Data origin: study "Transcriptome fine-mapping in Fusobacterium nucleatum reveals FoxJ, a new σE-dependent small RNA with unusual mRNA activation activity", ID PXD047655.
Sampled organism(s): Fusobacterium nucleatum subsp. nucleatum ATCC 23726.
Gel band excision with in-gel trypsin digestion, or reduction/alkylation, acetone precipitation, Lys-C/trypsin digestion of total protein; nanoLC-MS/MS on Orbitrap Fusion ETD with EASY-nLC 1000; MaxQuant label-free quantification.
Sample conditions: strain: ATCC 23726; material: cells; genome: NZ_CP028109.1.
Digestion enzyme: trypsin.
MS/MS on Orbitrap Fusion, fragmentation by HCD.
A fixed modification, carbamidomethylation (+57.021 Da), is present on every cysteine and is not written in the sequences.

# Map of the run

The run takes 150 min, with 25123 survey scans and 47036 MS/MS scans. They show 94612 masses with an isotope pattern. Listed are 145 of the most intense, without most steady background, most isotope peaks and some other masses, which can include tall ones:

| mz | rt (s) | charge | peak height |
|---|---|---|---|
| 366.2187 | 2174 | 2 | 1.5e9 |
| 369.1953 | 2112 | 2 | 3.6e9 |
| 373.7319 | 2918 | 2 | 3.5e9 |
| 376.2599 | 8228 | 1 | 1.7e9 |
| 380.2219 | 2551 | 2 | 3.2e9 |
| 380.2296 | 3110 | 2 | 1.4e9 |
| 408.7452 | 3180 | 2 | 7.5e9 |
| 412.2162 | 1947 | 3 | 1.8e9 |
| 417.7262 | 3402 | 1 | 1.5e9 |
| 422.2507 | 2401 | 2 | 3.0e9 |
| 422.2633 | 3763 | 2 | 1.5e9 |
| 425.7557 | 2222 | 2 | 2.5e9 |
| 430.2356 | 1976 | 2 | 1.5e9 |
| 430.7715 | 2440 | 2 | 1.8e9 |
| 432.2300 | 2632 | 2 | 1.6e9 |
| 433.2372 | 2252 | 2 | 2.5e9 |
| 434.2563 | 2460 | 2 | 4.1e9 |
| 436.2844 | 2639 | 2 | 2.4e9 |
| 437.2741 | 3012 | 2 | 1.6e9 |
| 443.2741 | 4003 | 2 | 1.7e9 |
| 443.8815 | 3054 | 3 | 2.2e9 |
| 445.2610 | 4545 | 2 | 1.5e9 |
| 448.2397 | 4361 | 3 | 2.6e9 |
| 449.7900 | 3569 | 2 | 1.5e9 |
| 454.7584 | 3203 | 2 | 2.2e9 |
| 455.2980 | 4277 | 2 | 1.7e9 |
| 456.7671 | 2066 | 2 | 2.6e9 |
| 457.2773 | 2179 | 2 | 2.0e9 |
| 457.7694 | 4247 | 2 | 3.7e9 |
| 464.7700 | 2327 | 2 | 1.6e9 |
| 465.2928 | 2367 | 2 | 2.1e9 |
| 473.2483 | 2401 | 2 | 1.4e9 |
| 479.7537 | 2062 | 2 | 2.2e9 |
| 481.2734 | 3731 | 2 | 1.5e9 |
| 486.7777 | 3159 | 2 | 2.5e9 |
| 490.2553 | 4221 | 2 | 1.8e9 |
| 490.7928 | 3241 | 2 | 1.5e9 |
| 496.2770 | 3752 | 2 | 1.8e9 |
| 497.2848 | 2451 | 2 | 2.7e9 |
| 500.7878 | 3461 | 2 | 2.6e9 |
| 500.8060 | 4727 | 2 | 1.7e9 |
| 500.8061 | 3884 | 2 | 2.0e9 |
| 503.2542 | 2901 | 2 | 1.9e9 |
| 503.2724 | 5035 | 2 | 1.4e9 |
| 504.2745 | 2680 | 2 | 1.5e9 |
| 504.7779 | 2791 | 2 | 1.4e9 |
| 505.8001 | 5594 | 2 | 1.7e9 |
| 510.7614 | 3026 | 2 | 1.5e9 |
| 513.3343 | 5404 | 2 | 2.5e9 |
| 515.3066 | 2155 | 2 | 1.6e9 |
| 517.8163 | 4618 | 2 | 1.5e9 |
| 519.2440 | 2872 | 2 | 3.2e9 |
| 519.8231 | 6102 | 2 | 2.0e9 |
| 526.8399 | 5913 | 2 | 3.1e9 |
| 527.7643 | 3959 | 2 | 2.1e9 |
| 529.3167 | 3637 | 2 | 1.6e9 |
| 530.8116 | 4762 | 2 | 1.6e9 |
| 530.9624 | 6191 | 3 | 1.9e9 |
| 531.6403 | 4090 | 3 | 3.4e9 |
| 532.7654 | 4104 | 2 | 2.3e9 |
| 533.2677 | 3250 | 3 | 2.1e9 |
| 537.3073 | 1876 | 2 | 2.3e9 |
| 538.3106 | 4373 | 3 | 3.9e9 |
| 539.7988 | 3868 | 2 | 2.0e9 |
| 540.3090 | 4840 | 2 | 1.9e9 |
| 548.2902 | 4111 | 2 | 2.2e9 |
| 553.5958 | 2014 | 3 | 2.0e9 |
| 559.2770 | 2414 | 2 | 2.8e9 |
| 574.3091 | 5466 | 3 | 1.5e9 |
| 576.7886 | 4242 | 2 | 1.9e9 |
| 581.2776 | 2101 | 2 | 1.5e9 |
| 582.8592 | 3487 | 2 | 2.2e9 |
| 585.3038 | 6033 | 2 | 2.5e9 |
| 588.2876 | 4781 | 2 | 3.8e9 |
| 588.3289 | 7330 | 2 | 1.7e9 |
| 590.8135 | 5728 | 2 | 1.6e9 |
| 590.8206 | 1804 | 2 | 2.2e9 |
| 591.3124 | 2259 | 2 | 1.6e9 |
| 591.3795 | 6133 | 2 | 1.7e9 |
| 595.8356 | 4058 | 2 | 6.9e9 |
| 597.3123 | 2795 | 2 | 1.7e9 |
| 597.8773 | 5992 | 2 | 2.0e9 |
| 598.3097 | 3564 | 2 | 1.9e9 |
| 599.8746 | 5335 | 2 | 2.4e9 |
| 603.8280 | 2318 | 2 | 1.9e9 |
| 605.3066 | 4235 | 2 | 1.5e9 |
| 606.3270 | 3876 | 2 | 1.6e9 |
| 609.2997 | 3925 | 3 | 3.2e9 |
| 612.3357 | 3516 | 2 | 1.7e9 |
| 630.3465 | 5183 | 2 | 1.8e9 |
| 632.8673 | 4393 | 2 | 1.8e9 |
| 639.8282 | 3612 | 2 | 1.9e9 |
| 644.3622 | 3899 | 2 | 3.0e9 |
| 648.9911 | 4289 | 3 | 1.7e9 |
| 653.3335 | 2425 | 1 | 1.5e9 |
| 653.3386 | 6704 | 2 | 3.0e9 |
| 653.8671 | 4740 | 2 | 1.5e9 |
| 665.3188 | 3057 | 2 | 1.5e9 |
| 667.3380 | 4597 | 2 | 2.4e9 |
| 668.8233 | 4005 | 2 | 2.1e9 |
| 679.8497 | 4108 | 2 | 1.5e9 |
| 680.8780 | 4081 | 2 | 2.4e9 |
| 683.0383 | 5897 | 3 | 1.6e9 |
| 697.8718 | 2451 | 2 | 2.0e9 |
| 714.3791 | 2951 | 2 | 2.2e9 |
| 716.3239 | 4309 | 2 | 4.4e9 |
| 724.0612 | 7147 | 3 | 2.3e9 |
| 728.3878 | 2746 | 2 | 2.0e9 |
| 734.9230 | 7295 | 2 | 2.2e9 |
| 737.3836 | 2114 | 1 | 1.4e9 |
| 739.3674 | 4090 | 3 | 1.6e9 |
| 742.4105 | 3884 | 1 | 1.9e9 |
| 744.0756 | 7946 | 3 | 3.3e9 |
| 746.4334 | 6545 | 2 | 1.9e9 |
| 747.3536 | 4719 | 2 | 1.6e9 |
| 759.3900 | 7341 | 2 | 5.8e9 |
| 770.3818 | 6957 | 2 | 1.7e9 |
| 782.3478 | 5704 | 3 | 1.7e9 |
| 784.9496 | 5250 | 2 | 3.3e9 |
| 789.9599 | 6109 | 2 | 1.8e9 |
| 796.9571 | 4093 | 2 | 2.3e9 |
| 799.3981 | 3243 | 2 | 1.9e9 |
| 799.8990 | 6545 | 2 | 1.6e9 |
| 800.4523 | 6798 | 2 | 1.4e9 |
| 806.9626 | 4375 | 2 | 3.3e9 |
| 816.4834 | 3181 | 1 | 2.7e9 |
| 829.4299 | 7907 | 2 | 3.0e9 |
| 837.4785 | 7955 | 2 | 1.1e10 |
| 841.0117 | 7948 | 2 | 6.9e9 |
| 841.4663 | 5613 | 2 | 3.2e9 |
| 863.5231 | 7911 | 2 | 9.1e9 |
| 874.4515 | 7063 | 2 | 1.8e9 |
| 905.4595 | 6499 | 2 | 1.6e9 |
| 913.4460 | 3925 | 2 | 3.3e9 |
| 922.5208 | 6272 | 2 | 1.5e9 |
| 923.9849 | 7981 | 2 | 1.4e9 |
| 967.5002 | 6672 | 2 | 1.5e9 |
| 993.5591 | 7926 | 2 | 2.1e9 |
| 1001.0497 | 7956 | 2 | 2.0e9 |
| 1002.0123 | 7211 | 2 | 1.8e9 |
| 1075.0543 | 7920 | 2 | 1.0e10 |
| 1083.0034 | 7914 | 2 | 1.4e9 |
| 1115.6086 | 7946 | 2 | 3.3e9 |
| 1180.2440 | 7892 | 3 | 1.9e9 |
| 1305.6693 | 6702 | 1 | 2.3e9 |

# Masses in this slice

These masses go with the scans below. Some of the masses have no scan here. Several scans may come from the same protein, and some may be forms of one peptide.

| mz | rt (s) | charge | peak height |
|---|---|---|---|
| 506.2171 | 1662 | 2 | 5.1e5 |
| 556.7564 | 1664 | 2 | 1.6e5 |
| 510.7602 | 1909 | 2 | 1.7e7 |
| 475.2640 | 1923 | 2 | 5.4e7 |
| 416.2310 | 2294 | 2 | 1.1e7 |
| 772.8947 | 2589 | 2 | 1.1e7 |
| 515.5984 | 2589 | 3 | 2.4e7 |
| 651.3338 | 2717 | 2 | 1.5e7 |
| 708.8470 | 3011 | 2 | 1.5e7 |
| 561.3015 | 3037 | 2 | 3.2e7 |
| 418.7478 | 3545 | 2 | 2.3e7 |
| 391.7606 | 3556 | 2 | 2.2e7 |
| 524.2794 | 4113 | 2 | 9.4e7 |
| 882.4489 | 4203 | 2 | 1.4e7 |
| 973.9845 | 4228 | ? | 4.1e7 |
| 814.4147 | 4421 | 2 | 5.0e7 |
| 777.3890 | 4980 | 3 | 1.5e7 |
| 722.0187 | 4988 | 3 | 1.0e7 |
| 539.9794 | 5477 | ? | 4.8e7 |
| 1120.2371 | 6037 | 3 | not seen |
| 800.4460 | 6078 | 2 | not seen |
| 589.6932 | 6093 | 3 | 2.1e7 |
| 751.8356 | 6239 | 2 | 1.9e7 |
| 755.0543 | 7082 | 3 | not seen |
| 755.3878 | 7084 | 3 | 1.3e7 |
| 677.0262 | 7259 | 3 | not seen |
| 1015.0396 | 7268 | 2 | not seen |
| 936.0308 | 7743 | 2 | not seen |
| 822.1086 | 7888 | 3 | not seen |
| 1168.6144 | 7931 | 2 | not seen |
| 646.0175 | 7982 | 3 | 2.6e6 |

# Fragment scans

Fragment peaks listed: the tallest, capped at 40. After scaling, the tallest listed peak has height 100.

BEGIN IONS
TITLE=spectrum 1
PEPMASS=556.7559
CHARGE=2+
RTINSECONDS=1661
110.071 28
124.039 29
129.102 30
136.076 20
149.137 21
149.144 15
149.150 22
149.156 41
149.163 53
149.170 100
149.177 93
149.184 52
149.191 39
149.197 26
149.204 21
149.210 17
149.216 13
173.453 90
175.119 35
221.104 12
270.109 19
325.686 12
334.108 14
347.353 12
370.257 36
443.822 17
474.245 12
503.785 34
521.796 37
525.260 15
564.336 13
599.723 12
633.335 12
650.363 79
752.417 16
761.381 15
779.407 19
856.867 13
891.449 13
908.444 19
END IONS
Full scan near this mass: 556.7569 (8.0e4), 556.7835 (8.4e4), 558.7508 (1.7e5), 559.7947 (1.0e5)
Best candidate: GM(+15.99)EEPYSKR (confidence 0.99)
From: MutL protein (HMPREF0397_1008, D5RCS3)
Peak identities: 136.076 is Imm-Y; 175.119 is y1; 270.109 is b3-64; 325.686 is y5^2; 334.108 is b3; 633.335 is y5-17; 650.363 is y5; 779.407 is y6; 908.444 is y7

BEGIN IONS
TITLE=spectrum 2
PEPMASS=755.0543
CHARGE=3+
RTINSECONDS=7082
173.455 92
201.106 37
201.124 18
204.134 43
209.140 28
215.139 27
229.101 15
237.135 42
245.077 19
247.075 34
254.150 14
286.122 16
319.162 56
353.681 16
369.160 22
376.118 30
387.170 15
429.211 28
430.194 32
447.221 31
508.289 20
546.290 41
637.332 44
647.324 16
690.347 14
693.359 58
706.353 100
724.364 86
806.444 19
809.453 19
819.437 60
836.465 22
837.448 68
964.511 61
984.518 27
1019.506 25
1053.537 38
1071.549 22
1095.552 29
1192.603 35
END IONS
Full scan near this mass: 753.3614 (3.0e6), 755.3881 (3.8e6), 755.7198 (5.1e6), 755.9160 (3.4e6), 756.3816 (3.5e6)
Best candidate: HVGTLESIFSPMGTLFVQN(+0.98)GK (confidence 0.99)
From: MutL protein (HMPREF0397_1008, D5RCS3)
Peak identities: 201.106 is int(PM-28); 201.124 is int(SI); 204.134 is y2; 209.140 is a2; 215.139 is int(TL); 229.101 is int(PM); 237.135 is b2; 286.122 is int(PMG); 319.162 is y3; 353.681 is b7-18^2; 387.170 is int(PMGT); 429.211 is y4-18; 430.194 is y4-17; 447.221 is y4; 508.289 is b5; 546.290 is y5; 637.332 is b6; 647.324 is int(PMGTLF); 693.359 is y6; 706.353 is b7-18; 724.364 is b7; 806.444 is y7; 809.453 is a8; 819.437 is b8-18; 837.448 is b8; 964.511 is y9; 984.518 is b9; 1053.537 is b10-18; 1071.549 is b10; 1095.552 is y10; 1192.603 is y11

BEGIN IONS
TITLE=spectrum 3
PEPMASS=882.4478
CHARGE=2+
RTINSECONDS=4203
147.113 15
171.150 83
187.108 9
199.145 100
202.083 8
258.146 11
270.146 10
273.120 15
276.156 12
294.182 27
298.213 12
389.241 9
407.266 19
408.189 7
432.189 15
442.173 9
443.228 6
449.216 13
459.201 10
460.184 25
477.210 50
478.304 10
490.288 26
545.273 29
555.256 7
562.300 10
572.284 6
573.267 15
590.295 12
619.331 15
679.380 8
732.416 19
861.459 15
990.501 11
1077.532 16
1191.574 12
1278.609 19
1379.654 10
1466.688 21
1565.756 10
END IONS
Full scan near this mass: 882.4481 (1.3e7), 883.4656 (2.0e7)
Best candidate: VVVSTSNSEELETLEK (confidence 0.99)
From: Valine--tRNA ligase (valS, Q8RHK3)
Peak identities: 147.113 is y1; 171.150 is a2; 187.108 is int(VS); 199.145 is b2; 202.083 is int(SN); 258.146 is y2-18; 276.156 is y2; 298.213 is b3; 389.241 is y3; 490.288 is y4; 619.331 is y5; 732.416 is y6; 861.459 is y7; 990.501 is y8; 1077.532 is y9; 1191.574 is y10; 1278.609 is y11; 1379.654 is y12; 1466.688 is y13; 1565.756 is y14

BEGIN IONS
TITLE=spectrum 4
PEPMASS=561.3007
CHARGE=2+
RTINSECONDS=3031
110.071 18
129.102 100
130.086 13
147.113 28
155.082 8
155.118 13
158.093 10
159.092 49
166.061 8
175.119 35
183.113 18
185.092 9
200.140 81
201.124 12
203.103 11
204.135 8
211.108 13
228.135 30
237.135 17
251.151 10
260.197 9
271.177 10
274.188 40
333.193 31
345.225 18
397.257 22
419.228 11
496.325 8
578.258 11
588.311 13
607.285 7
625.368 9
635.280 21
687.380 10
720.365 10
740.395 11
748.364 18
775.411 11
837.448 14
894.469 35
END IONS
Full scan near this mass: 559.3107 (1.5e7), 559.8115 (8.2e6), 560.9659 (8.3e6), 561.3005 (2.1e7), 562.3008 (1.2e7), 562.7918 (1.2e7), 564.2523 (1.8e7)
Best candidate: NLGPDEVHIK (confidence 0.99)
From: Large ribosomal subunit protein bL9 (rplI, Q8RI10)
Peak identities: 110.071 is Imm-H; 129.102 is y1-18; 130.086 is y1-17; 147.113 is y1; 200.140 is a2; 211.108 is b2-17; 228.135 is b2; 260.197 is y2; 397.257 is y3; 419.228 is y7^2; 496.325 is y4; 578.258 is int(PDEVH); 625.368 is y5; 740.395 is y6; 837.448 is y7; 894.469 is y8

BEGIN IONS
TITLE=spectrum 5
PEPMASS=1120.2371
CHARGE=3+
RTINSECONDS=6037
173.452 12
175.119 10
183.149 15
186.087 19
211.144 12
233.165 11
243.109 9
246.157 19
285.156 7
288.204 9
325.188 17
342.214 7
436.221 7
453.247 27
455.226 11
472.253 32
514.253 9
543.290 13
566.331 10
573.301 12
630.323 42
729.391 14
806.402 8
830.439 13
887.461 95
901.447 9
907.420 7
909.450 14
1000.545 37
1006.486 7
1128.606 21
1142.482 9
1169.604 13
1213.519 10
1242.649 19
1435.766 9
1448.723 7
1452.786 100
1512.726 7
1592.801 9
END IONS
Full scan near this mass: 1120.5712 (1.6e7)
Best candidate: ANVSMLDGIKVENYGSEVPLNQIGTVSAPEAR (confidence 0.90)
From: Ribosome-recycling factor (frr, Q8R5Z9)
Peak identities: 175.119 is y1; 183.149 is int(PL-28); 186.087 is b2; 211.144 is int(PL); 243.109 is int(NQ); 246.157 is y2; 285.156 is b3; 325.188 is int(PLN); 453.247 is int(PLNQ); 455.226 is y4-17; 472.253 is y4; 543.290 is y5; 566.331 is int(PLNQI); 630.323 is y6; 729.391 is y7; 830.439 is y8; 887.461 is y9; 901.447 is b9; 1000.545 is y10; 1128.606 is b11; 1242.649 is y12; 1435.766 is y14-17; 1452.786 is y14; 1592.801 is b31^2

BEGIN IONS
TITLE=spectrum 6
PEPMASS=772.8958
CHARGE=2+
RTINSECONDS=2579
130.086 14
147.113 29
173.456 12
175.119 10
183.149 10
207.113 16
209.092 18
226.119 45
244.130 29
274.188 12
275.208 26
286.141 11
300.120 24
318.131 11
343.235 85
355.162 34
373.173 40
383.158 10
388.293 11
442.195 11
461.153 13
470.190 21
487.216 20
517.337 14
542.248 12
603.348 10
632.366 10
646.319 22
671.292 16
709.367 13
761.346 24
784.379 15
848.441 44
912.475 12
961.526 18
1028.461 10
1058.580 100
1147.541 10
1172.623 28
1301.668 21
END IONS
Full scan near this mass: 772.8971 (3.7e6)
Best candidate: DKENPISEDELKK (confidence 0.99)
From: Ribosome-recycling factor (frr, Q8R5Z9)
Peak identities: 130.086 is y1-17; 147.113 is y1; 226.119 is b2-18; 244.130 is b2; 275.208 is y2; 355.162 is b3-18; 373.173 is b3; 388.293 is y3; 461.153 is int(SEDE); 470.190 is b4-17; 487.216 is b4; 517.337 is y4; 542.248 is int(PISED); 632.366 is y5; 671.292 is int(PISEDE); 784.379 is b7; 848.441 is y7; 961.526 is y8; 1028.461 is b9; 1058.580 is y9; 1172.623 is y10; 1301.668 is y11

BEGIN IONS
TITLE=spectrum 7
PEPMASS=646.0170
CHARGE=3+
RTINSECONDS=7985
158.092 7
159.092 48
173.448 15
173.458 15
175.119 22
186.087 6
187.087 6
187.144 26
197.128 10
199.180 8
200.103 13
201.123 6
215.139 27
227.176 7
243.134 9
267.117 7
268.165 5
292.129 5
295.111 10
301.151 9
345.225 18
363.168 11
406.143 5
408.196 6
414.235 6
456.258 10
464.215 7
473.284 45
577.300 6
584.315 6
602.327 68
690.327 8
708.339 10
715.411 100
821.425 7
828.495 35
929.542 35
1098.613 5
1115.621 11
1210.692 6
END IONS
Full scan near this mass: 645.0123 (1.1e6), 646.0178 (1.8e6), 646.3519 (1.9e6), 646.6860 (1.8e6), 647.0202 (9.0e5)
Best candidate: LTAQYMLWTILEQGLR (confidence 0.99)
From: Valine--tRNA ligase (valS, Q8RHK3)
Peak identities: 158.092 is y1-17; 159.092 is Imm-W; 175.119 is y1; 186.087 is int(QG); 187.144 is a2; 197.128 is b2-18; 199.180 is int(IL-28); 200.103 is int(AQ); 215.139 is b2; 227.176 is int(IL); 243.134 is int(LE); 267.117 is int(YM-28); 268.165 is b3-18; 292.129 is int(QY); 295.111 is int(YM); 301.151 is int(TAQ); 345.225 is y3; 363.168 is int(AQY); 408.196 is int(YML); 414.235 is b4; 456.258 is y4-17; 464.215 is int(TAQY); 473.284 is y4; 577.300 is b5; 584.315 is y5-18; 602.327 is y5; 690.327 is b6-18; 708.339 is b6; 715.411 is y6; 821.425 is b7; 828.495 is y7; 929.542 is y8; 1115.621 is y9; 1210.692 is y10-18

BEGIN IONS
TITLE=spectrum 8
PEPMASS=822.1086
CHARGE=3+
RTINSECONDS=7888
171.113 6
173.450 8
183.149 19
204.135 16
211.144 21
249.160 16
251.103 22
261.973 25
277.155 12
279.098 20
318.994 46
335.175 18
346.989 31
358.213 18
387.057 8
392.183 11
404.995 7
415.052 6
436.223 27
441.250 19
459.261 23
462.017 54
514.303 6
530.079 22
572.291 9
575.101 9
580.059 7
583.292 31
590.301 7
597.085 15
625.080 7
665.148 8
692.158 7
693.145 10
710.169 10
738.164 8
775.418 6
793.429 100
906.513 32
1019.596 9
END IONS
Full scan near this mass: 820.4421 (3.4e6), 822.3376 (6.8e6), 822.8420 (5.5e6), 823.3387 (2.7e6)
Best candidate: VAGNSSVYMILTGLLNNEAEIKK (confidence 0.60) / something else (confidence 0.40)
From: Valine--tRNA ligase (valS, Q8RHK3), if the peptide is right
Peak identities: 171.113 is b2

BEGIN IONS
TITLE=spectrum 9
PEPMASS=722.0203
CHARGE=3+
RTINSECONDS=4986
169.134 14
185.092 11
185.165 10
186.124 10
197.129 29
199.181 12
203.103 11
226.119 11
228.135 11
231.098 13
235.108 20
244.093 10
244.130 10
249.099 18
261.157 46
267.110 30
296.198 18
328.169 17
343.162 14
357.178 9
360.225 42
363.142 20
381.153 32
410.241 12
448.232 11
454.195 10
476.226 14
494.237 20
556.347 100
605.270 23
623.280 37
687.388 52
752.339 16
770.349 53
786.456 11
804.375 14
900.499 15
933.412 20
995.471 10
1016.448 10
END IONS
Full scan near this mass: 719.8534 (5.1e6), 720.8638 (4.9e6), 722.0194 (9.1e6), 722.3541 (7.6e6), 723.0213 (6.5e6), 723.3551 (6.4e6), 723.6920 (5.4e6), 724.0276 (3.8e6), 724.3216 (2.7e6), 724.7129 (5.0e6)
Best candidate: EHNIEFYTTENVMPVVNK (confidence 0.99)
From: MutL protein (HMPREF0397_1008, D5RCS3)
Peak identities: 169.134 is int(PV-28); 185.092 is int(TT-18); 197.129 is int(PV); 203.103 is int(TT); 228.135 is int(NI); 231.098 is int(TE); 244.093 is int(EN); 244.130 is y2-17; 249.099 is b2-18; 261.157 is y2; 267.110 is b2; 296.198 is int(PVV); 328.169 is int(VMP); 343.162 is int(ENV); 357.178 is int(NIE); 360.225 is y3; 363.142 is b3-18; 381.153 is b3; 410.241 is int(PVVN); 476.226 is b4-18; 494.237 is b4; 556.347 is y5; 605.270 is b5-18; 623.280 is b5; 687.388 is y6; 752.339 is b6-18; 770.349 is b6; 786.456 is y7; 900.499 is y8; 933.412 is b7; 1016.448 is b8-18

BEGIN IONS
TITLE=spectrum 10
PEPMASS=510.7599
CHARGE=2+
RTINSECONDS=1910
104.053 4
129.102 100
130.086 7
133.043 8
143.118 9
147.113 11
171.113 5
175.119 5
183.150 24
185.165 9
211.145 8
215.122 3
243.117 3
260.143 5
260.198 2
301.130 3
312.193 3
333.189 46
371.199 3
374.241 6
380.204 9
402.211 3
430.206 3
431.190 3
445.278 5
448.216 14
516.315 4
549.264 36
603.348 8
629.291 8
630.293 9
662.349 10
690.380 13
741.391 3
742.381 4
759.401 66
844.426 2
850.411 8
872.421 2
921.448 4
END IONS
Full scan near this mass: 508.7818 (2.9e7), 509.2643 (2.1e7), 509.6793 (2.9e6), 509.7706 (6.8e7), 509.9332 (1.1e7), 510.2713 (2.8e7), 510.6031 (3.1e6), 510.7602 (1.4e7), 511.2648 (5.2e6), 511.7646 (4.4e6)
Best candidate: VACSSAAGGLK (confidence 0.99)
From: MutL protein (HMPREF0397_1008, D5RCS3)
Peak identities: 129.102 is y1-18; 130.086 is y1-17; 133.043 is Imm-C(cam); 143.118 is a2; 147.113 is y1; 171.113 is b2; 260.198 is y2; 374.241 is y4; 445.278 is y5; 516.315 is y6; 603.348 is y7; 690.380 is y8; 850.411 is y9; 921.448 is y10

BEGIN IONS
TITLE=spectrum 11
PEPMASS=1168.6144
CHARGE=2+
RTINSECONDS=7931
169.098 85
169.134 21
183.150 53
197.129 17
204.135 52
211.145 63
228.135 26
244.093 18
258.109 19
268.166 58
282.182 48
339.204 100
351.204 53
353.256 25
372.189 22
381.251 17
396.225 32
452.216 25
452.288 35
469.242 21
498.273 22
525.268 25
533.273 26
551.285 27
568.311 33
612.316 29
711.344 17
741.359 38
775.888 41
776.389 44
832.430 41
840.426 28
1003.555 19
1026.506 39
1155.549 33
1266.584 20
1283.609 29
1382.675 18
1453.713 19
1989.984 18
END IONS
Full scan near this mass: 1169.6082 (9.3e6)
Best candidate: VAGNSSVYMILTGLLNNEAEIK (confidence 0.45) / something else (confidence 0.55)
From: Valine--tRNA ligase (valS, Q8RHK3), if the peptide is right
Peak identities: 228.135 is b3

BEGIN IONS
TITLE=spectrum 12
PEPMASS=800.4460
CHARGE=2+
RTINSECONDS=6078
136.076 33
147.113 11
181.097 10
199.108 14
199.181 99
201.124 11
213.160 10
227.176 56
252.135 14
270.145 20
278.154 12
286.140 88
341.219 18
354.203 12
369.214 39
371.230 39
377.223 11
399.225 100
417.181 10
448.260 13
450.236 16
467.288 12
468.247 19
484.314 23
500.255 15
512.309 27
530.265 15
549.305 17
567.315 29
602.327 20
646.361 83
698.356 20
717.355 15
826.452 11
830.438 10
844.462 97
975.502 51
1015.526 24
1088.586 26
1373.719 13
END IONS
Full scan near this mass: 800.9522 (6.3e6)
Best candidate: IIGDIIMPTPTAVMK (confidence 0.99)
From: MutL protein (HMPREF0397_1008, D5RCS3)
Peak identities: 147.113 is y1; 181.097 is int(PT-18); 199.108 is int(PT); 199.181 is a2; 227.176 is b2; 252.135 is int(PTA-18); 270.145 is int(PTA); 278.154 is y2; 286.140 is int(IGD); 369.214 is int(PTAV); 371.230 is a4; 377.223 is y3; 399.225 is b4; 448.260 is y4; 468.247 is int(PTPTA); 484.314 is a5; 500.255 is int(PTAVM); 512.309 is b5; 549.305 is y5; 567.315 is int(PTPTAV); 646.361 is y6; 826.452 is y8-18; 844.462 is y8; 975.502 is y9; 1088.586 is y10; 1373.719 is y13

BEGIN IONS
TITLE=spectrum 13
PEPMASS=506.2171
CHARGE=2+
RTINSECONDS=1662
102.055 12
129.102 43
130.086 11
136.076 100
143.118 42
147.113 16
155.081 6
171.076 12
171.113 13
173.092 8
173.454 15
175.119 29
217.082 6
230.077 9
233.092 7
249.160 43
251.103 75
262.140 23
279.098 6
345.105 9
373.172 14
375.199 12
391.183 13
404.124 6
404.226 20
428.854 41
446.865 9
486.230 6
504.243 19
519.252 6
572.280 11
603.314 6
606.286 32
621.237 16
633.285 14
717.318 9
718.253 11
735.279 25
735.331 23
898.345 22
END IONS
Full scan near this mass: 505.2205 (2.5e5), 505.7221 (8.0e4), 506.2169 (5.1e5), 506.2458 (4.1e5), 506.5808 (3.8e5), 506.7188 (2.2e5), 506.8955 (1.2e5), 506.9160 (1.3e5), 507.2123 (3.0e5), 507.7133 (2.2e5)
Best candidate: LYNDDEDK (confidence 0.99)
From: Valine--tRNA ligase (valS, Q8RHK3)
Peak identities: 102.055 is Imm-E; 129.102 is y1-18; 130.086 is y1-17; 136.076 is Imm-Y; 147.113 is y1; 249.160 is a2; 262.140 is y2; 345.105 is int(NDD); 373.172 is y3-18; 391.183 is y3; 621.237 is y5; 718.253 is y6-17; 735.279 is y6; 898.345 is y7

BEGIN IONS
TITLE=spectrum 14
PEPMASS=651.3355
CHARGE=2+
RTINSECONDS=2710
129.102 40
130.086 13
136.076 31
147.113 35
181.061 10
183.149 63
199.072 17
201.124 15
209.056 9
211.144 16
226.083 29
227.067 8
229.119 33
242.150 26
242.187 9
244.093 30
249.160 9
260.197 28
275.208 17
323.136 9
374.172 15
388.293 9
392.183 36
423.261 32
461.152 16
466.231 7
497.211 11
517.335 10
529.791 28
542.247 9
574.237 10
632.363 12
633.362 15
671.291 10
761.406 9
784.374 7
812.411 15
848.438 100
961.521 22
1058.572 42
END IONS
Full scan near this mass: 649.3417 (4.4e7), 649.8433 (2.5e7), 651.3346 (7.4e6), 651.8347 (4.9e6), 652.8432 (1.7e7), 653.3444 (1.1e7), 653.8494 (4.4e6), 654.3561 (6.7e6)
Compared with scan 6, this peptide measures about 243.12 Da lighter. Recurring here: scan 6's y1, y2, y3, y4, y5, y7, y8 and y9. Shifted by that mass: scan 6's b4 to 244.093 (b2 here).
Best candidate: ENPISEDELKK (confidence 0.99)
From: Ribosome-recycling factor (frr, Q8R5Z9)
Peak identities: 129.102 is y1-18; 130.086 is y1-17; 147.113 is y1; 183.149 is int(PI-28); 201.124 is int(IS); 211.144 is int(PI); 226.083 is b2-18; 227.067 is b2-17; 242.187 is int(LK); 244.093 is b2; 275.208 is y2; 323.136 is b3-18; 388.293 is y3; 461.152 is int(SEDE); 517.335 is y4; 529.791 is y9^2; 542.247 is int(PISED); 632.363 is y5; 671.291 is int(PISEDE); 761.406 is y6; 848.438 is y7; 961.521 is y8; 1058.572 is y9

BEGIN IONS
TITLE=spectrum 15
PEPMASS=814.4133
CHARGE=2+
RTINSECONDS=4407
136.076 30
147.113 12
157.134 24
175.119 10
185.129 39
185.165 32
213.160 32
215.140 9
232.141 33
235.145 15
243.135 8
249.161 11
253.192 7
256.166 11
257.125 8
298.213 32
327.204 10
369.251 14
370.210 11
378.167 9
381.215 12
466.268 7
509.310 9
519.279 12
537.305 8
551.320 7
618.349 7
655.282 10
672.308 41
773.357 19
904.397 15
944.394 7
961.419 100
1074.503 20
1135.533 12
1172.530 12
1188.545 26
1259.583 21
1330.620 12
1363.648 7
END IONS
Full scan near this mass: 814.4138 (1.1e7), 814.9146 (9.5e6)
Best candidate: AILAANIGMTPNNDGR (confidence 0.70) / ALLAANLGMTPNNDGR (confidence 0.25)
From: Ribosome-recycling factor (frr, Q8R5Z9)
Peak identities under the best match: 157.134 is a2; 175.119 is y1; 185.129 is b2; 232.141 is y2; 256.166 is int(LAA); 257.125 is int(AAN); 298.213 is b3; 369.251 is b4; 370.210 is int(LAAN); 537.305 is b6-17; 655.282 is y6-17; 672.308 is y6; 773.357 is y7; 904.397 is y8; 944.394 is y9-17; 961.419 is y9; 1074.503 is y10; 1188.545 is y11; 1259.583 is y12; 1330.620 is y13

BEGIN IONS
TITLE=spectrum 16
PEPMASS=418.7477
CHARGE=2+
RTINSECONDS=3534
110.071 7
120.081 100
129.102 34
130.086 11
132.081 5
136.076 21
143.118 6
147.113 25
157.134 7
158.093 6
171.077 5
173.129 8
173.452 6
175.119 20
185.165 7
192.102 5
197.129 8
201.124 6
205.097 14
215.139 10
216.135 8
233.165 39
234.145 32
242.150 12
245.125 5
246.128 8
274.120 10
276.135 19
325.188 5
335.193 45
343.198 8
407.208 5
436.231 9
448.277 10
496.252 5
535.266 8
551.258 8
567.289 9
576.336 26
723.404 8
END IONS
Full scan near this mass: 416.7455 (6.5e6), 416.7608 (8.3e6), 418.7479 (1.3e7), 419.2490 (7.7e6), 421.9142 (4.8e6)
Best candidate: LFGAITSK (confidence 0.99)
From: Large ribosomal subunit protein bL9 (rplI, Q8RI10)
Peak identities: 120.081 is Imm-F; 129.102 is y1-18; 130.086 is y1-17; 147.113 is y1; 197.129 is int(IT-18); 205.097 is int(FG); 215.139 is int(IT); 216.135 is y2-18; 233.165 is a2; 234.145 is y2; 242.150 is int(GAI); 276.135 is int(FGA); 335.193 is y3; 343.198 is int(GAIT); 448.277 is y4; 576.336 is y6; 723.404 is y7

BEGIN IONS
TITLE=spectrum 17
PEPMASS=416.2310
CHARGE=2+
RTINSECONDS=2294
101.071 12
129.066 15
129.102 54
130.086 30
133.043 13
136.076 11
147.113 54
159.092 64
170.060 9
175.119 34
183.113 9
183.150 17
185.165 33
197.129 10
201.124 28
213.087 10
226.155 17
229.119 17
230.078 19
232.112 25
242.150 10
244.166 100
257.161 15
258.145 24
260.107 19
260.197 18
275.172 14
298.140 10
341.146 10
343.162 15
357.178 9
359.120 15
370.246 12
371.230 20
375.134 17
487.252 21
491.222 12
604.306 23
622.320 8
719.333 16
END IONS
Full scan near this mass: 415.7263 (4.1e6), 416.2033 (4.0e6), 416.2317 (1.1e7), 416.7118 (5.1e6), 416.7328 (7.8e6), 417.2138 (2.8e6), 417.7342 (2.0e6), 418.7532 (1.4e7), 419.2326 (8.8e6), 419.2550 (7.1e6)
Best candidate: TNDIQLK (confidence 0.90)
From: MutL protein (HMPREF0397_1008, D5RCS3)
Peak identities: 101.071 is Imm-Q; 129.102 is y1-18; 130.086 is y1-17; 147.113 is y1; 260.197 is y2; 370.246 is y3-18; 371.230 is y3-17

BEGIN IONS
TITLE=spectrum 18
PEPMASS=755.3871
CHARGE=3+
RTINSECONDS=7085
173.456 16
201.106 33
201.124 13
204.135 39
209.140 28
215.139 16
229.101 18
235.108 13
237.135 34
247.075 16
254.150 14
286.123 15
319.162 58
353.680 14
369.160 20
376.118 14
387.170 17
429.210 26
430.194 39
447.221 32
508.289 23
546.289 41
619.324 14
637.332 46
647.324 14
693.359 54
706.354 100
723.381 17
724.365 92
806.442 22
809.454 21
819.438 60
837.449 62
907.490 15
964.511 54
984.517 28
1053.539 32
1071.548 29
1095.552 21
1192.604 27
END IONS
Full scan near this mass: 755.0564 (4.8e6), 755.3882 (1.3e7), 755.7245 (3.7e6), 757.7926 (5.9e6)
Best candidate: HVGTLESIFSPMGTLFVQN(+0.98)GK picked at isotope +1 (confidence 0.90)
From: MutL protein (HMPREF0397_1008, D5RCS3)
Peak identities: 201.106 is int(PM-28); 201.124 is int(SI); 204.135 is y2; 209.140 is a2; 215.139 is int(TL); 229.101 is int(PM); 235.108 is int(FS); 237.135 is b2; 286.123 is int(PMG); 319.162 is y3; 353.680 is b7-18^2; 387.170 is int(PMGT); 429.210 is y4-18; 430.194 is y4-17; 447.221 is y4; 508.289 is b5; 546.289 is y5; 619.324 is b6-18; 637.332 is b6; 647.324 is int(PMGTLF); 693.359 is y6; 706.354 is b7-18; 724.365 is b7; 806.442 is y7; 809.454 is a8; 819.438 is b8-18; 837.449 is b8; 907.490 is y8; 964.511 is y9; 984.517 is b9; 1053.539 is b10-18; 1071.548 is b10; 1095.552 is y10; 1192.604 is y11

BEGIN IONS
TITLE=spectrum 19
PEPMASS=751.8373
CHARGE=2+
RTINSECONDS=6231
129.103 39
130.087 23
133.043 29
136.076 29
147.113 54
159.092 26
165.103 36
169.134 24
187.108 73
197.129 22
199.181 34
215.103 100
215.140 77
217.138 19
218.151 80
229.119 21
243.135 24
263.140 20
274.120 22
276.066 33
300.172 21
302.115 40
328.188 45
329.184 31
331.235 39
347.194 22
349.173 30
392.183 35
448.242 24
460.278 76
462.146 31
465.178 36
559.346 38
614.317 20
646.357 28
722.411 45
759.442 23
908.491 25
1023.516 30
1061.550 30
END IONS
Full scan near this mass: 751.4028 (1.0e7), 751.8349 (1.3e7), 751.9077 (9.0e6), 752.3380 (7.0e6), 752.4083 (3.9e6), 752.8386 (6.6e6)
Best candidate: GDFCDWYVEIAK (confidence 0.99)
From: Valine--tRNA ligase (valS, Q8RHK3)
Peak identities: 129.103 is y1-18; 130.087 is y1-17; 133.043 is Imm-C(cam); 136.076 is Imm-Y; 147.113 is y1; 159.092 is Imm-W; 218.151 is y2; 302.115 is b3-18; 331.235 is y3; 392.183 is int(YVE); 460.278 is y4; 462.146 is b4-18; 465.178 is int(DWY); 559.346 is y5; 722.411 is y6; 908.491 is y7; 1023.516 is y8

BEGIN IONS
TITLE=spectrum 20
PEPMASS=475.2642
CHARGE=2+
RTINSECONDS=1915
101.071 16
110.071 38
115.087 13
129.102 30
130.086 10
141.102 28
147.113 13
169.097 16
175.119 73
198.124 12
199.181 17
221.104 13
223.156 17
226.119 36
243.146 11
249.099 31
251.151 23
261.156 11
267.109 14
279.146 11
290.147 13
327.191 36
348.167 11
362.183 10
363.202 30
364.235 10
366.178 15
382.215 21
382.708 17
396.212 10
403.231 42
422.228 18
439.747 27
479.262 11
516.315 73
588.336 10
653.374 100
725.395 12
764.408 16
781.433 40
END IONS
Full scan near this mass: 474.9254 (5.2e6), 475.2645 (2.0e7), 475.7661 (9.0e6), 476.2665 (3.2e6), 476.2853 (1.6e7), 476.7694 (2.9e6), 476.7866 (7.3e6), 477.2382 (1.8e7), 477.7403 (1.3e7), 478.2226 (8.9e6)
Best candidate: APQHIIDR (confidence 0.99)
From: Valine--tRNA ligase (valS, Q8RHK3)
Peak identities: 101.071 is Imm-Q; 110.071 is Imm-H; 141.102 is a2; 169.097 is b2; 175.119 is y1; 198.124 is int(PQ-28); 223.156 is int(HI-28); 226.119 is int(PQ); 251.151 is int(HI); 279.146 is b3-18; 290.147 is y2; 327.191 is y5^2; 364.235 is int(HII); 382.215 is y6-18^2; 382.708 is y6-17^2; 403.231 is y3; 439.747 is y7^2; 479.262 is int(HIID); 516.315 is y4; 653.374 is y5; 764.408 is y6-17; 781.433 is y6

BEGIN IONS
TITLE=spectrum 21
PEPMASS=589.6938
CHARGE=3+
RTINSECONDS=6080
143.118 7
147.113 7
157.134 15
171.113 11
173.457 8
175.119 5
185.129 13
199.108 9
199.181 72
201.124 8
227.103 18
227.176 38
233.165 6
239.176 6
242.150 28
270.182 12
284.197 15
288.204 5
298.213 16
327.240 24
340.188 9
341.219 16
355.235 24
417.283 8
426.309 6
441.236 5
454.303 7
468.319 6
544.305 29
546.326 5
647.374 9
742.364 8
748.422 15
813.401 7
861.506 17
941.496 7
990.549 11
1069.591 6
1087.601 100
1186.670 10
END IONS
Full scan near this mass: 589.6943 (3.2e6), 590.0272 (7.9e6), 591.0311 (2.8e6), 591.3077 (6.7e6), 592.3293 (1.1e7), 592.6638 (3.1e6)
Best candidate: IIAIGLVPELTTEAAKK (confidence 0.99)
From: MutL protein (HMPREF0397_1008, D5RCS3)
Peak identities: 143.118 is int(IG-28); 147.113 is y1; 157.134 is int(IA-28); 171.113 is int(IG); 185.129 is int(IA); 199.108 is int(PE-28); 199.181 is a2; 227.103 is int(PE); 227.176 is b2; 242.150 is int(AIG); 270.182 is int(GLV); 284.197 is int(IGL); 298.213 is b3; 340.188 is int(PEL); 355.235 is int(IAIG); 417.283 is y4; 441.236 is int(PELT); 468.319 is b5; 544.305 is y10^2; 546.326 is y5; 647.374 is y6; 748.422 is y7; 861.506 is y8; 990.549 is y9; 1069.591 is y10-18; 1087.601 is y10; 1186.670 is y11

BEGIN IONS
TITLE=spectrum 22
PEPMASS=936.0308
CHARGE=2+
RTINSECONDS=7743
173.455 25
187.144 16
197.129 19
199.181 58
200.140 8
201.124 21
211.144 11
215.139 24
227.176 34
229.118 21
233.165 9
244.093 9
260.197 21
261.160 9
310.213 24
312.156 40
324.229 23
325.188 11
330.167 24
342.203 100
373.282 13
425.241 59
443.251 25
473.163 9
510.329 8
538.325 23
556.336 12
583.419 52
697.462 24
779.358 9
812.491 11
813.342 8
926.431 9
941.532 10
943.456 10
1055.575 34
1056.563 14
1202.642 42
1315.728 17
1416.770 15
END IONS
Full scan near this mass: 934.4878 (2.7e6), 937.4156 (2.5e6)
Best candidate: ILDLTLFNEDNPLLLK (confidence 0.99)
From: MutL protein (HMPREF0397_1008, D5RCS3)
Peak identities: 187.144 is int(LT-28); 197.129 is int(LT-18); 199.181 is a2; 201.124 is int(LD-28); 211.144 is int(PL); 215.139 is int(LT); 227.176 is b2; 229.118 is int(LD); 233.165 is int(LF-28); 244.093 is int(NE); 260.197 is y2; 261.160 is int(LF); 312.156 is int(DLT-18); 324.229 is int(PLL); 325.188 is int(NPL); 330.167 is int(DLT); 342.203 is b3; 373.282 is y3; 443.251 is int(LDLT); 473.163 is int(NEDN); 538.325 is b5-18; 556.336 is b5; 583.419 is y5; 697.462 is y6; 812.491 is y7; 941.532 is y8; 1055.575 is y9; 1202.642 is y10; 1315.728 is y11; 1416.770 is y12

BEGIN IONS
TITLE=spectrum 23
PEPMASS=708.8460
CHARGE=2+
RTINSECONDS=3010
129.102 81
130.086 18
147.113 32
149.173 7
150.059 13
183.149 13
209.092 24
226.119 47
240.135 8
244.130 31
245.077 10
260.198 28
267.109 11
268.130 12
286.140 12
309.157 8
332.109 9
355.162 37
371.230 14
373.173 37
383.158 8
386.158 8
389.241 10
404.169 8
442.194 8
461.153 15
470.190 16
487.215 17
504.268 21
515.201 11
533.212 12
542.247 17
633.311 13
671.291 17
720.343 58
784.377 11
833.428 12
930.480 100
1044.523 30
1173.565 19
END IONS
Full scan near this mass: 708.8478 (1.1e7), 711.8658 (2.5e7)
Relative to scan 6, this peptide measures about 128.10 Da lighter. The peaks in common include scan 6's b2, b3, b4 and y1. Shifted by that mass: that scan's y3 to 260.198 (y2 here), y4 to 389.241 (y3 here), y5 to 504.268 (y4 here), y7 to 720.343 (y6 here), y8 to 833.428 (y7 here).
Best candidate: DKENPISEDELK (confidence 0.99)
From: Ribosome-recycling factor (frr, Q8R5Z9)
Peak identities: 129.102 is y1-18; 130.086 is y1-17; 147.113 is y1; 226.119 is b2-18; 244.130 is b2; 245.077 is int(ED); 260.198 is y2; 332.109 is int(SED); 355.162 is b3-18; 371.230 is y3-18; 373.173 is b3; 389.241 is y3; 461.153 is int(SEDE); 470.190 is b4-17; 487.215 is b4; 504.268 is y4; 542.247 is int(PISED); 633.311 is y5; 671.291 is int(PISEDE); 720.343 is y6; 833.428 is y7; 930.480 is y8; 1044.523 is y9; 1173.565 is y10

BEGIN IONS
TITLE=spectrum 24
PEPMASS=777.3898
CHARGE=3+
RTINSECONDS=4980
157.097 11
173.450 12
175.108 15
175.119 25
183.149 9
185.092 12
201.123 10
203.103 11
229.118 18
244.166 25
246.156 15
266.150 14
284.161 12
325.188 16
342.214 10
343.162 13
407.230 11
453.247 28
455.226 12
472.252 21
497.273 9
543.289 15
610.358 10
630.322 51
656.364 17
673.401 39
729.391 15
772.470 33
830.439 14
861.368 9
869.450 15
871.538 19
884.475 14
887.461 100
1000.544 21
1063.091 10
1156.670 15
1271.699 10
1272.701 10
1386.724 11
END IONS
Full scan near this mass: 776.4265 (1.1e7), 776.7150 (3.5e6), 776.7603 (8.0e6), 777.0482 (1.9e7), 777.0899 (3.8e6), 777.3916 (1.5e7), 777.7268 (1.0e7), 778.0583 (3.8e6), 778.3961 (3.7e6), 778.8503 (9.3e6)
Relative to scan 5, this peptide measures about 1028.54 Da lighter. Shared peaks include scan 5's y2, y4, y5, y6, y7, y8, y9 and y10.
Best candidate: VENYGSEVPLNQIGTVSAPEAR (confidence 0.99)
From: Ribosome-recycling factor (frr, Q8R5Z9)
Peak identities: 175.119 is y1; 201.123 is a2; 229.118 is b2; 246.156 is y2; 325.188 is int(PLN); 343.162 is b3; 453.247 is int(PLNQ); 455.226 is y4-17; 472.252 is y4; 543.289 is y5; 630.322 is y6; 729.391 is y7; 830.439 is y8; 861.368 is b8-17; 869.450 is y9-18; 884.475 is y17^2; 887.461 is y9; 1000.544 is y10

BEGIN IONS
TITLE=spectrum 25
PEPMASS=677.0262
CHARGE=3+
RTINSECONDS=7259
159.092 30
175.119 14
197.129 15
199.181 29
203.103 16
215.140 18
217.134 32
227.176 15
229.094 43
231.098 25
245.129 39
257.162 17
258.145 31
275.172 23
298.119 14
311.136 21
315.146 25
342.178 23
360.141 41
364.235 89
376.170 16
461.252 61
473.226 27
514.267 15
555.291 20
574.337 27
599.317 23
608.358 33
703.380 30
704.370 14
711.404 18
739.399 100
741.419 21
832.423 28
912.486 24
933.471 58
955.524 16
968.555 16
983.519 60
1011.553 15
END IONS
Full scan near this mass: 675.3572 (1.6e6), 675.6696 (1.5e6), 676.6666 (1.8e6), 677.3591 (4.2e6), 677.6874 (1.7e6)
Best candidate: LLHPFMPFITEEIWQK (confidence 0.99)
From: Valine--tRNA ligase (valS, Q8RHK3)
Peak identities: 159.092 is Imm-W; 197.129 is int(IT-18); 199.181 is a2; 203.103 is int(TE-28); 215.140 is int(IT); 217.134 is int(PF-28); 227.176 is b2; 231.098 is int(TE); 245.129 is int(PF); 257.162 is y2-18; 258.145 is y2-17; 275.172 is y2; 315.146 is int(WQ); 360.141 is int(TEE); 364.235 is b3; 376.170 is int(PFM); 461.252 is y3; 473.226 is int(PFMP); 574.337 is y4; 608.358 is b5; 703.380 is y5; 711.404 is a6; 739.399 is b6; 832.423 is y6; 933.471 is y7; 955.524 is a8; 983.519 is b8

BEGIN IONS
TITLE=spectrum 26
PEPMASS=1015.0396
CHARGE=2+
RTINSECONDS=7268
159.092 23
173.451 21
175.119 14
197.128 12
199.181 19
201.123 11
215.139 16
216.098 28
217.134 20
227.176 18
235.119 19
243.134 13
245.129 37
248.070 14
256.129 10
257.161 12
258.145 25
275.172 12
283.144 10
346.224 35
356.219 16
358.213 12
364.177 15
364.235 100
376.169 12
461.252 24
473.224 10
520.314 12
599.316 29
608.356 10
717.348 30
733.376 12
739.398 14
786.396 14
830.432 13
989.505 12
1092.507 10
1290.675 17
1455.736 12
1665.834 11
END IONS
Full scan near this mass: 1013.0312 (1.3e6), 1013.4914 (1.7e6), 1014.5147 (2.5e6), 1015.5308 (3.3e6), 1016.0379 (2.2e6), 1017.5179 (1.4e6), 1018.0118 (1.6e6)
The same neutral mass as scan 25, at another charge and at about the same time. Shared peaks include that scan's b2, b3, b5, b6, y2 and y3.
Best candidate: LLHPFMPFITEEIWQK (confidence 0.99)
From: Valine--tRNA ligase (valS, Q8RHK3)
Peak identities: 159.092 is Imm-W; 197.128 is int(IT-18); 199.181 is a2; 215.139 is int(IT); 217.134 is int(PF-28); 227.176 is b2; 235.119 is int(HP); 243.134 is int(EI); 245.129 is int(PF); 257.161 is y2-18; 258.145 is y2-17; 275.172 is y2; 346.224 is b3-18; 358.213 is int(PFI); 364.235 is b3; 376.169 is int(PFM); 461.252 is y3; 473.224 is int(PFMP); 608.356 is b5; 717.348 is int(PFITEE); 733.376 is int(PFMPFI); 739.398 is b6; 1290.675 is y10; 1455.736 is b12; 1665.834 is y13

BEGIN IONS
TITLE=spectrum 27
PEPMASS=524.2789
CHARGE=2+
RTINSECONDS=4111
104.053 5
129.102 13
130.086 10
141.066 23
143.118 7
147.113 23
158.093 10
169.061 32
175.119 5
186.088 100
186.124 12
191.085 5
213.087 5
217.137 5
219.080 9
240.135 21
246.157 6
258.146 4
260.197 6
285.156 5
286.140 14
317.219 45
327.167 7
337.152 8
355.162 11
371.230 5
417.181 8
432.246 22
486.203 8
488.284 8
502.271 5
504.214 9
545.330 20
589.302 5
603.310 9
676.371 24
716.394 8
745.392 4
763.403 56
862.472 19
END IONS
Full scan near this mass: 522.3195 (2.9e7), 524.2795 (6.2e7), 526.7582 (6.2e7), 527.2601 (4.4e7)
Best candidate: ANVSMLDGIK (confidence 0.99)
From: Ribosome-recycling factor (frr, Q8R5Z9)
Peak identities: 104.053 is Imm-M; 129.102 is y1-18; 130.086 is y1-17; 147.113 is y1; 158.093 is a2; 169.061 is b2-17; 186.088 is b2; 191.085 is int(SM-28); 219.080 is int(SM); 260.197 is y2; 285.156 is b3; 286.140 is int(LDG); 317.219 is y3; 355.162 is b4-17; 417.181 is int(MLDG); 432.246 is y4; 486.203 is b5-17; 545.330 is y5; 676.371 is y6; 745.392 is y7-18; 763.403 is y7; 862.472 is y8

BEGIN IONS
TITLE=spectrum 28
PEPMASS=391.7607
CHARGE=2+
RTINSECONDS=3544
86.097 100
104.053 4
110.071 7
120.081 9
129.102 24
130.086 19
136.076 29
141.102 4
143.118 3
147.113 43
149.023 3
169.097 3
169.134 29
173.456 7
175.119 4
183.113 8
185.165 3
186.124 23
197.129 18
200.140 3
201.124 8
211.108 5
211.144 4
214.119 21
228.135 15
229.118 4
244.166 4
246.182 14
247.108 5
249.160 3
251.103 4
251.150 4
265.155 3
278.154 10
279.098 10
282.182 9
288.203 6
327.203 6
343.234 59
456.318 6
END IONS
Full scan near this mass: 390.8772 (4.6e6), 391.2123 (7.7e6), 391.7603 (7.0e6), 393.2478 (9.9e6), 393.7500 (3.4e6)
Best candidate: INVIPVK (confidence 0.70) / INVLPVK (confidence 0.25)
From: MutL protein (HMPREF0397_1008, D5RCS3)
Peak identities under the best match: 86.097 is Imm-L/I; 129.102 is y1-18; 130.086 is y1-17; 147.113 is y1; 169.134 is int(PV-28); 186.124 is int(NV-28); 197.129 is int(PV); 200.140 is a2; 211.108 is b2-17; 211.144 is int(IP); 214.119 is int(NV); 228.135 is b2; 246.182 is y2; 327.203 is b3; 343.234 is y3; 456.318 is y4

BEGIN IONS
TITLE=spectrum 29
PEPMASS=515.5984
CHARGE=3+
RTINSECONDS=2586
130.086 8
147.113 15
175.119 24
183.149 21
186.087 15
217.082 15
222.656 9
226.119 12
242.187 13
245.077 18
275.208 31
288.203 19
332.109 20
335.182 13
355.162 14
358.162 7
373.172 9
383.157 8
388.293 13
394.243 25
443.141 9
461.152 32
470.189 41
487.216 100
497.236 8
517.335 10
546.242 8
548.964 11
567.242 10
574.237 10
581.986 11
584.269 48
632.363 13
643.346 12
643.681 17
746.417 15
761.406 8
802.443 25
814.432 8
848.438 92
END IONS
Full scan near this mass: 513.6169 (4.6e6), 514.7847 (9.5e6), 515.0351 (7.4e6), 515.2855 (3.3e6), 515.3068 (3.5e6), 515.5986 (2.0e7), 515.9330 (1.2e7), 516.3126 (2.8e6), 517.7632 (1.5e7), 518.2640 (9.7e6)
The same neutral mass as scan 6, in a different charge state and at about the same time. Shared peaks include scan 6's b3, b4, y1, y2, y3, y4, y5 and y7.
Best candidate: DKENPISEDELKK (confidence 0.99)
From: Ribosome-recycling factor (frr, Q8R5Z9)
Peak identities: 130.086 is y1-17; 147.113 is y1; 217.082 is int(SE); 226.119 is b2-18; 242.187 is int(LK); 245.077 is int(ED); 275.208 is y2; 332.109 is int(SED); 355.162 is b3-18; 358.162 is int(DEL); 373.172 is b3; 388.293 is y3; 461.152 is int(SEDE); 470.189 is b4-17; 487.216 is b4; 517.335 is y4; 567.242 is b5-17; 584.269 is b5; 632.363 is y5; 761.406 is y6; 848.438 is y7

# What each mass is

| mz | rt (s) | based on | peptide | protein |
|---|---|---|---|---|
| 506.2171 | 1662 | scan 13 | LYNDDEDK | valS |
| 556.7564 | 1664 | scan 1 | GM(+15.99)EEPYSKR | MutL protein (D5RCS3) |
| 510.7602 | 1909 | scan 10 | VACSSAAGGLK | MutL protein (D5RCS3) |
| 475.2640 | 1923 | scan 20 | APQHIIDR | valS |
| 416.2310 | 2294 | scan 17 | TNDIQLK | MutL protein (D5RCS3) |
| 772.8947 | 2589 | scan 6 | DKENPISEDELKK | frr |
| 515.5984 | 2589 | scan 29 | DKENPISEDELKK | frr |
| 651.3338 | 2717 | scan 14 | ENPISEDELKK | frr |
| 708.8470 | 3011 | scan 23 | DKENPISEDELK | frr |
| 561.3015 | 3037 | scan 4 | NLGPDEVHIK | rplI |
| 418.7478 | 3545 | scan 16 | LFGAITSK | rplI |
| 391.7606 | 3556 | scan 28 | INVIPVK (I or L uncertain) | MutL protein (D5RCS3) |
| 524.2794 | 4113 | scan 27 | ANVSMLDGIK | frr |
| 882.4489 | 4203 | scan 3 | VVVSTSNSEELETLEK | valS |
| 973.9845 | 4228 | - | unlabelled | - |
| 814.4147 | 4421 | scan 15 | AILAANIGMTPNNDGR (I or L uncertain) | frr |
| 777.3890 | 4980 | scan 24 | VENYGSEVPLNQIGTVSAPEAR | frr |
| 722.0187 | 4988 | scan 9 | EHNIEFYTTENVMPVVNK | MutL protein (D5RCS3) |
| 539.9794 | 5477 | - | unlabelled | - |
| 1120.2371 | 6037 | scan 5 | ANVSMLDGIKVENYGSEVPLNQIGTVSAPEAR | frr |
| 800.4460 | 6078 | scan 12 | IIGDIIMPTPTAVMK | MutL protein (D5RCS3) |
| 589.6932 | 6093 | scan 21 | IIAIGLVPELTTEAAKK | MutL protein (D5RCS3) |
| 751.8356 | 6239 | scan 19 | GDFCDWYVEIAK | valS |
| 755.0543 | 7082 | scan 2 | HVGTLESIFSPMGTLFVQN(+0.98)GK | MutL protein (D5RCS3) |
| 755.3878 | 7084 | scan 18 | HVGTLESIFSPMGTLFVQN(+0.98)GK picked at isotope +1 | MutL protein (D5RCS3) |
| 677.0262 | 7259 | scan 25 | LLHPFMPFITEEIWQK | valS |
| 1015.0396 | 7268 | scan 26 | LLHPFMPFITEEIWQK | valS |
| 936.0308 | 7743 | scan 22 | ILDLTLFNEDNPLLLK | MutL protein (D5RCS3) |
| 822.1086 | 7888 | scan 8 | VAGNSSVYMILTGLLNNEAEIKK (uncertain) | valS, if the peptide is right |
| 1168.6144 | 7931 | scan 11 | VAGNSSVYMILTGLLNNEAEIK (only a guess) | valS, if the peptide is right |
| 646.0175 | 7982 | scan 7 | LTAQYMLWTILEQGLR | valS |

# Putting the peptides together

- Scans 1, 2, 9, 10, 12, 17, 18, 21, 22 and 28: 9 peptides of MutL protein (HMPREF0397_1008, D5RCS3). These scans cover residues 70-97, 178-202, 225-239, 273-288, 364-384 and 408-423 of its 462 residues.
- Scans 3, 7, 13, 19, 20, 25 and 26: 6 peptides of Valine--tRNA ligase (valS, Q8RHK3). These scans cover residues 648-659, 662-669, 674-705, 761-776 and 856-863 of its 887 residues. Scans 8 and 11 may belong here too.
- Scans 4 and 16: 2 peptides of Large ribosomal subunit protein bL9 (rplI, Q8RI10). These scans cover residues 92-99 and 124-133 of its 149 residues.
- Scans 5, 6, 14, 15, 23, 24, 27 and 29: 7 peptides of Ribosome-recycling factor (frr, Q8R5Z9). These scans cover residues 35-66, 84-99 and 148-160 of its 190 residues.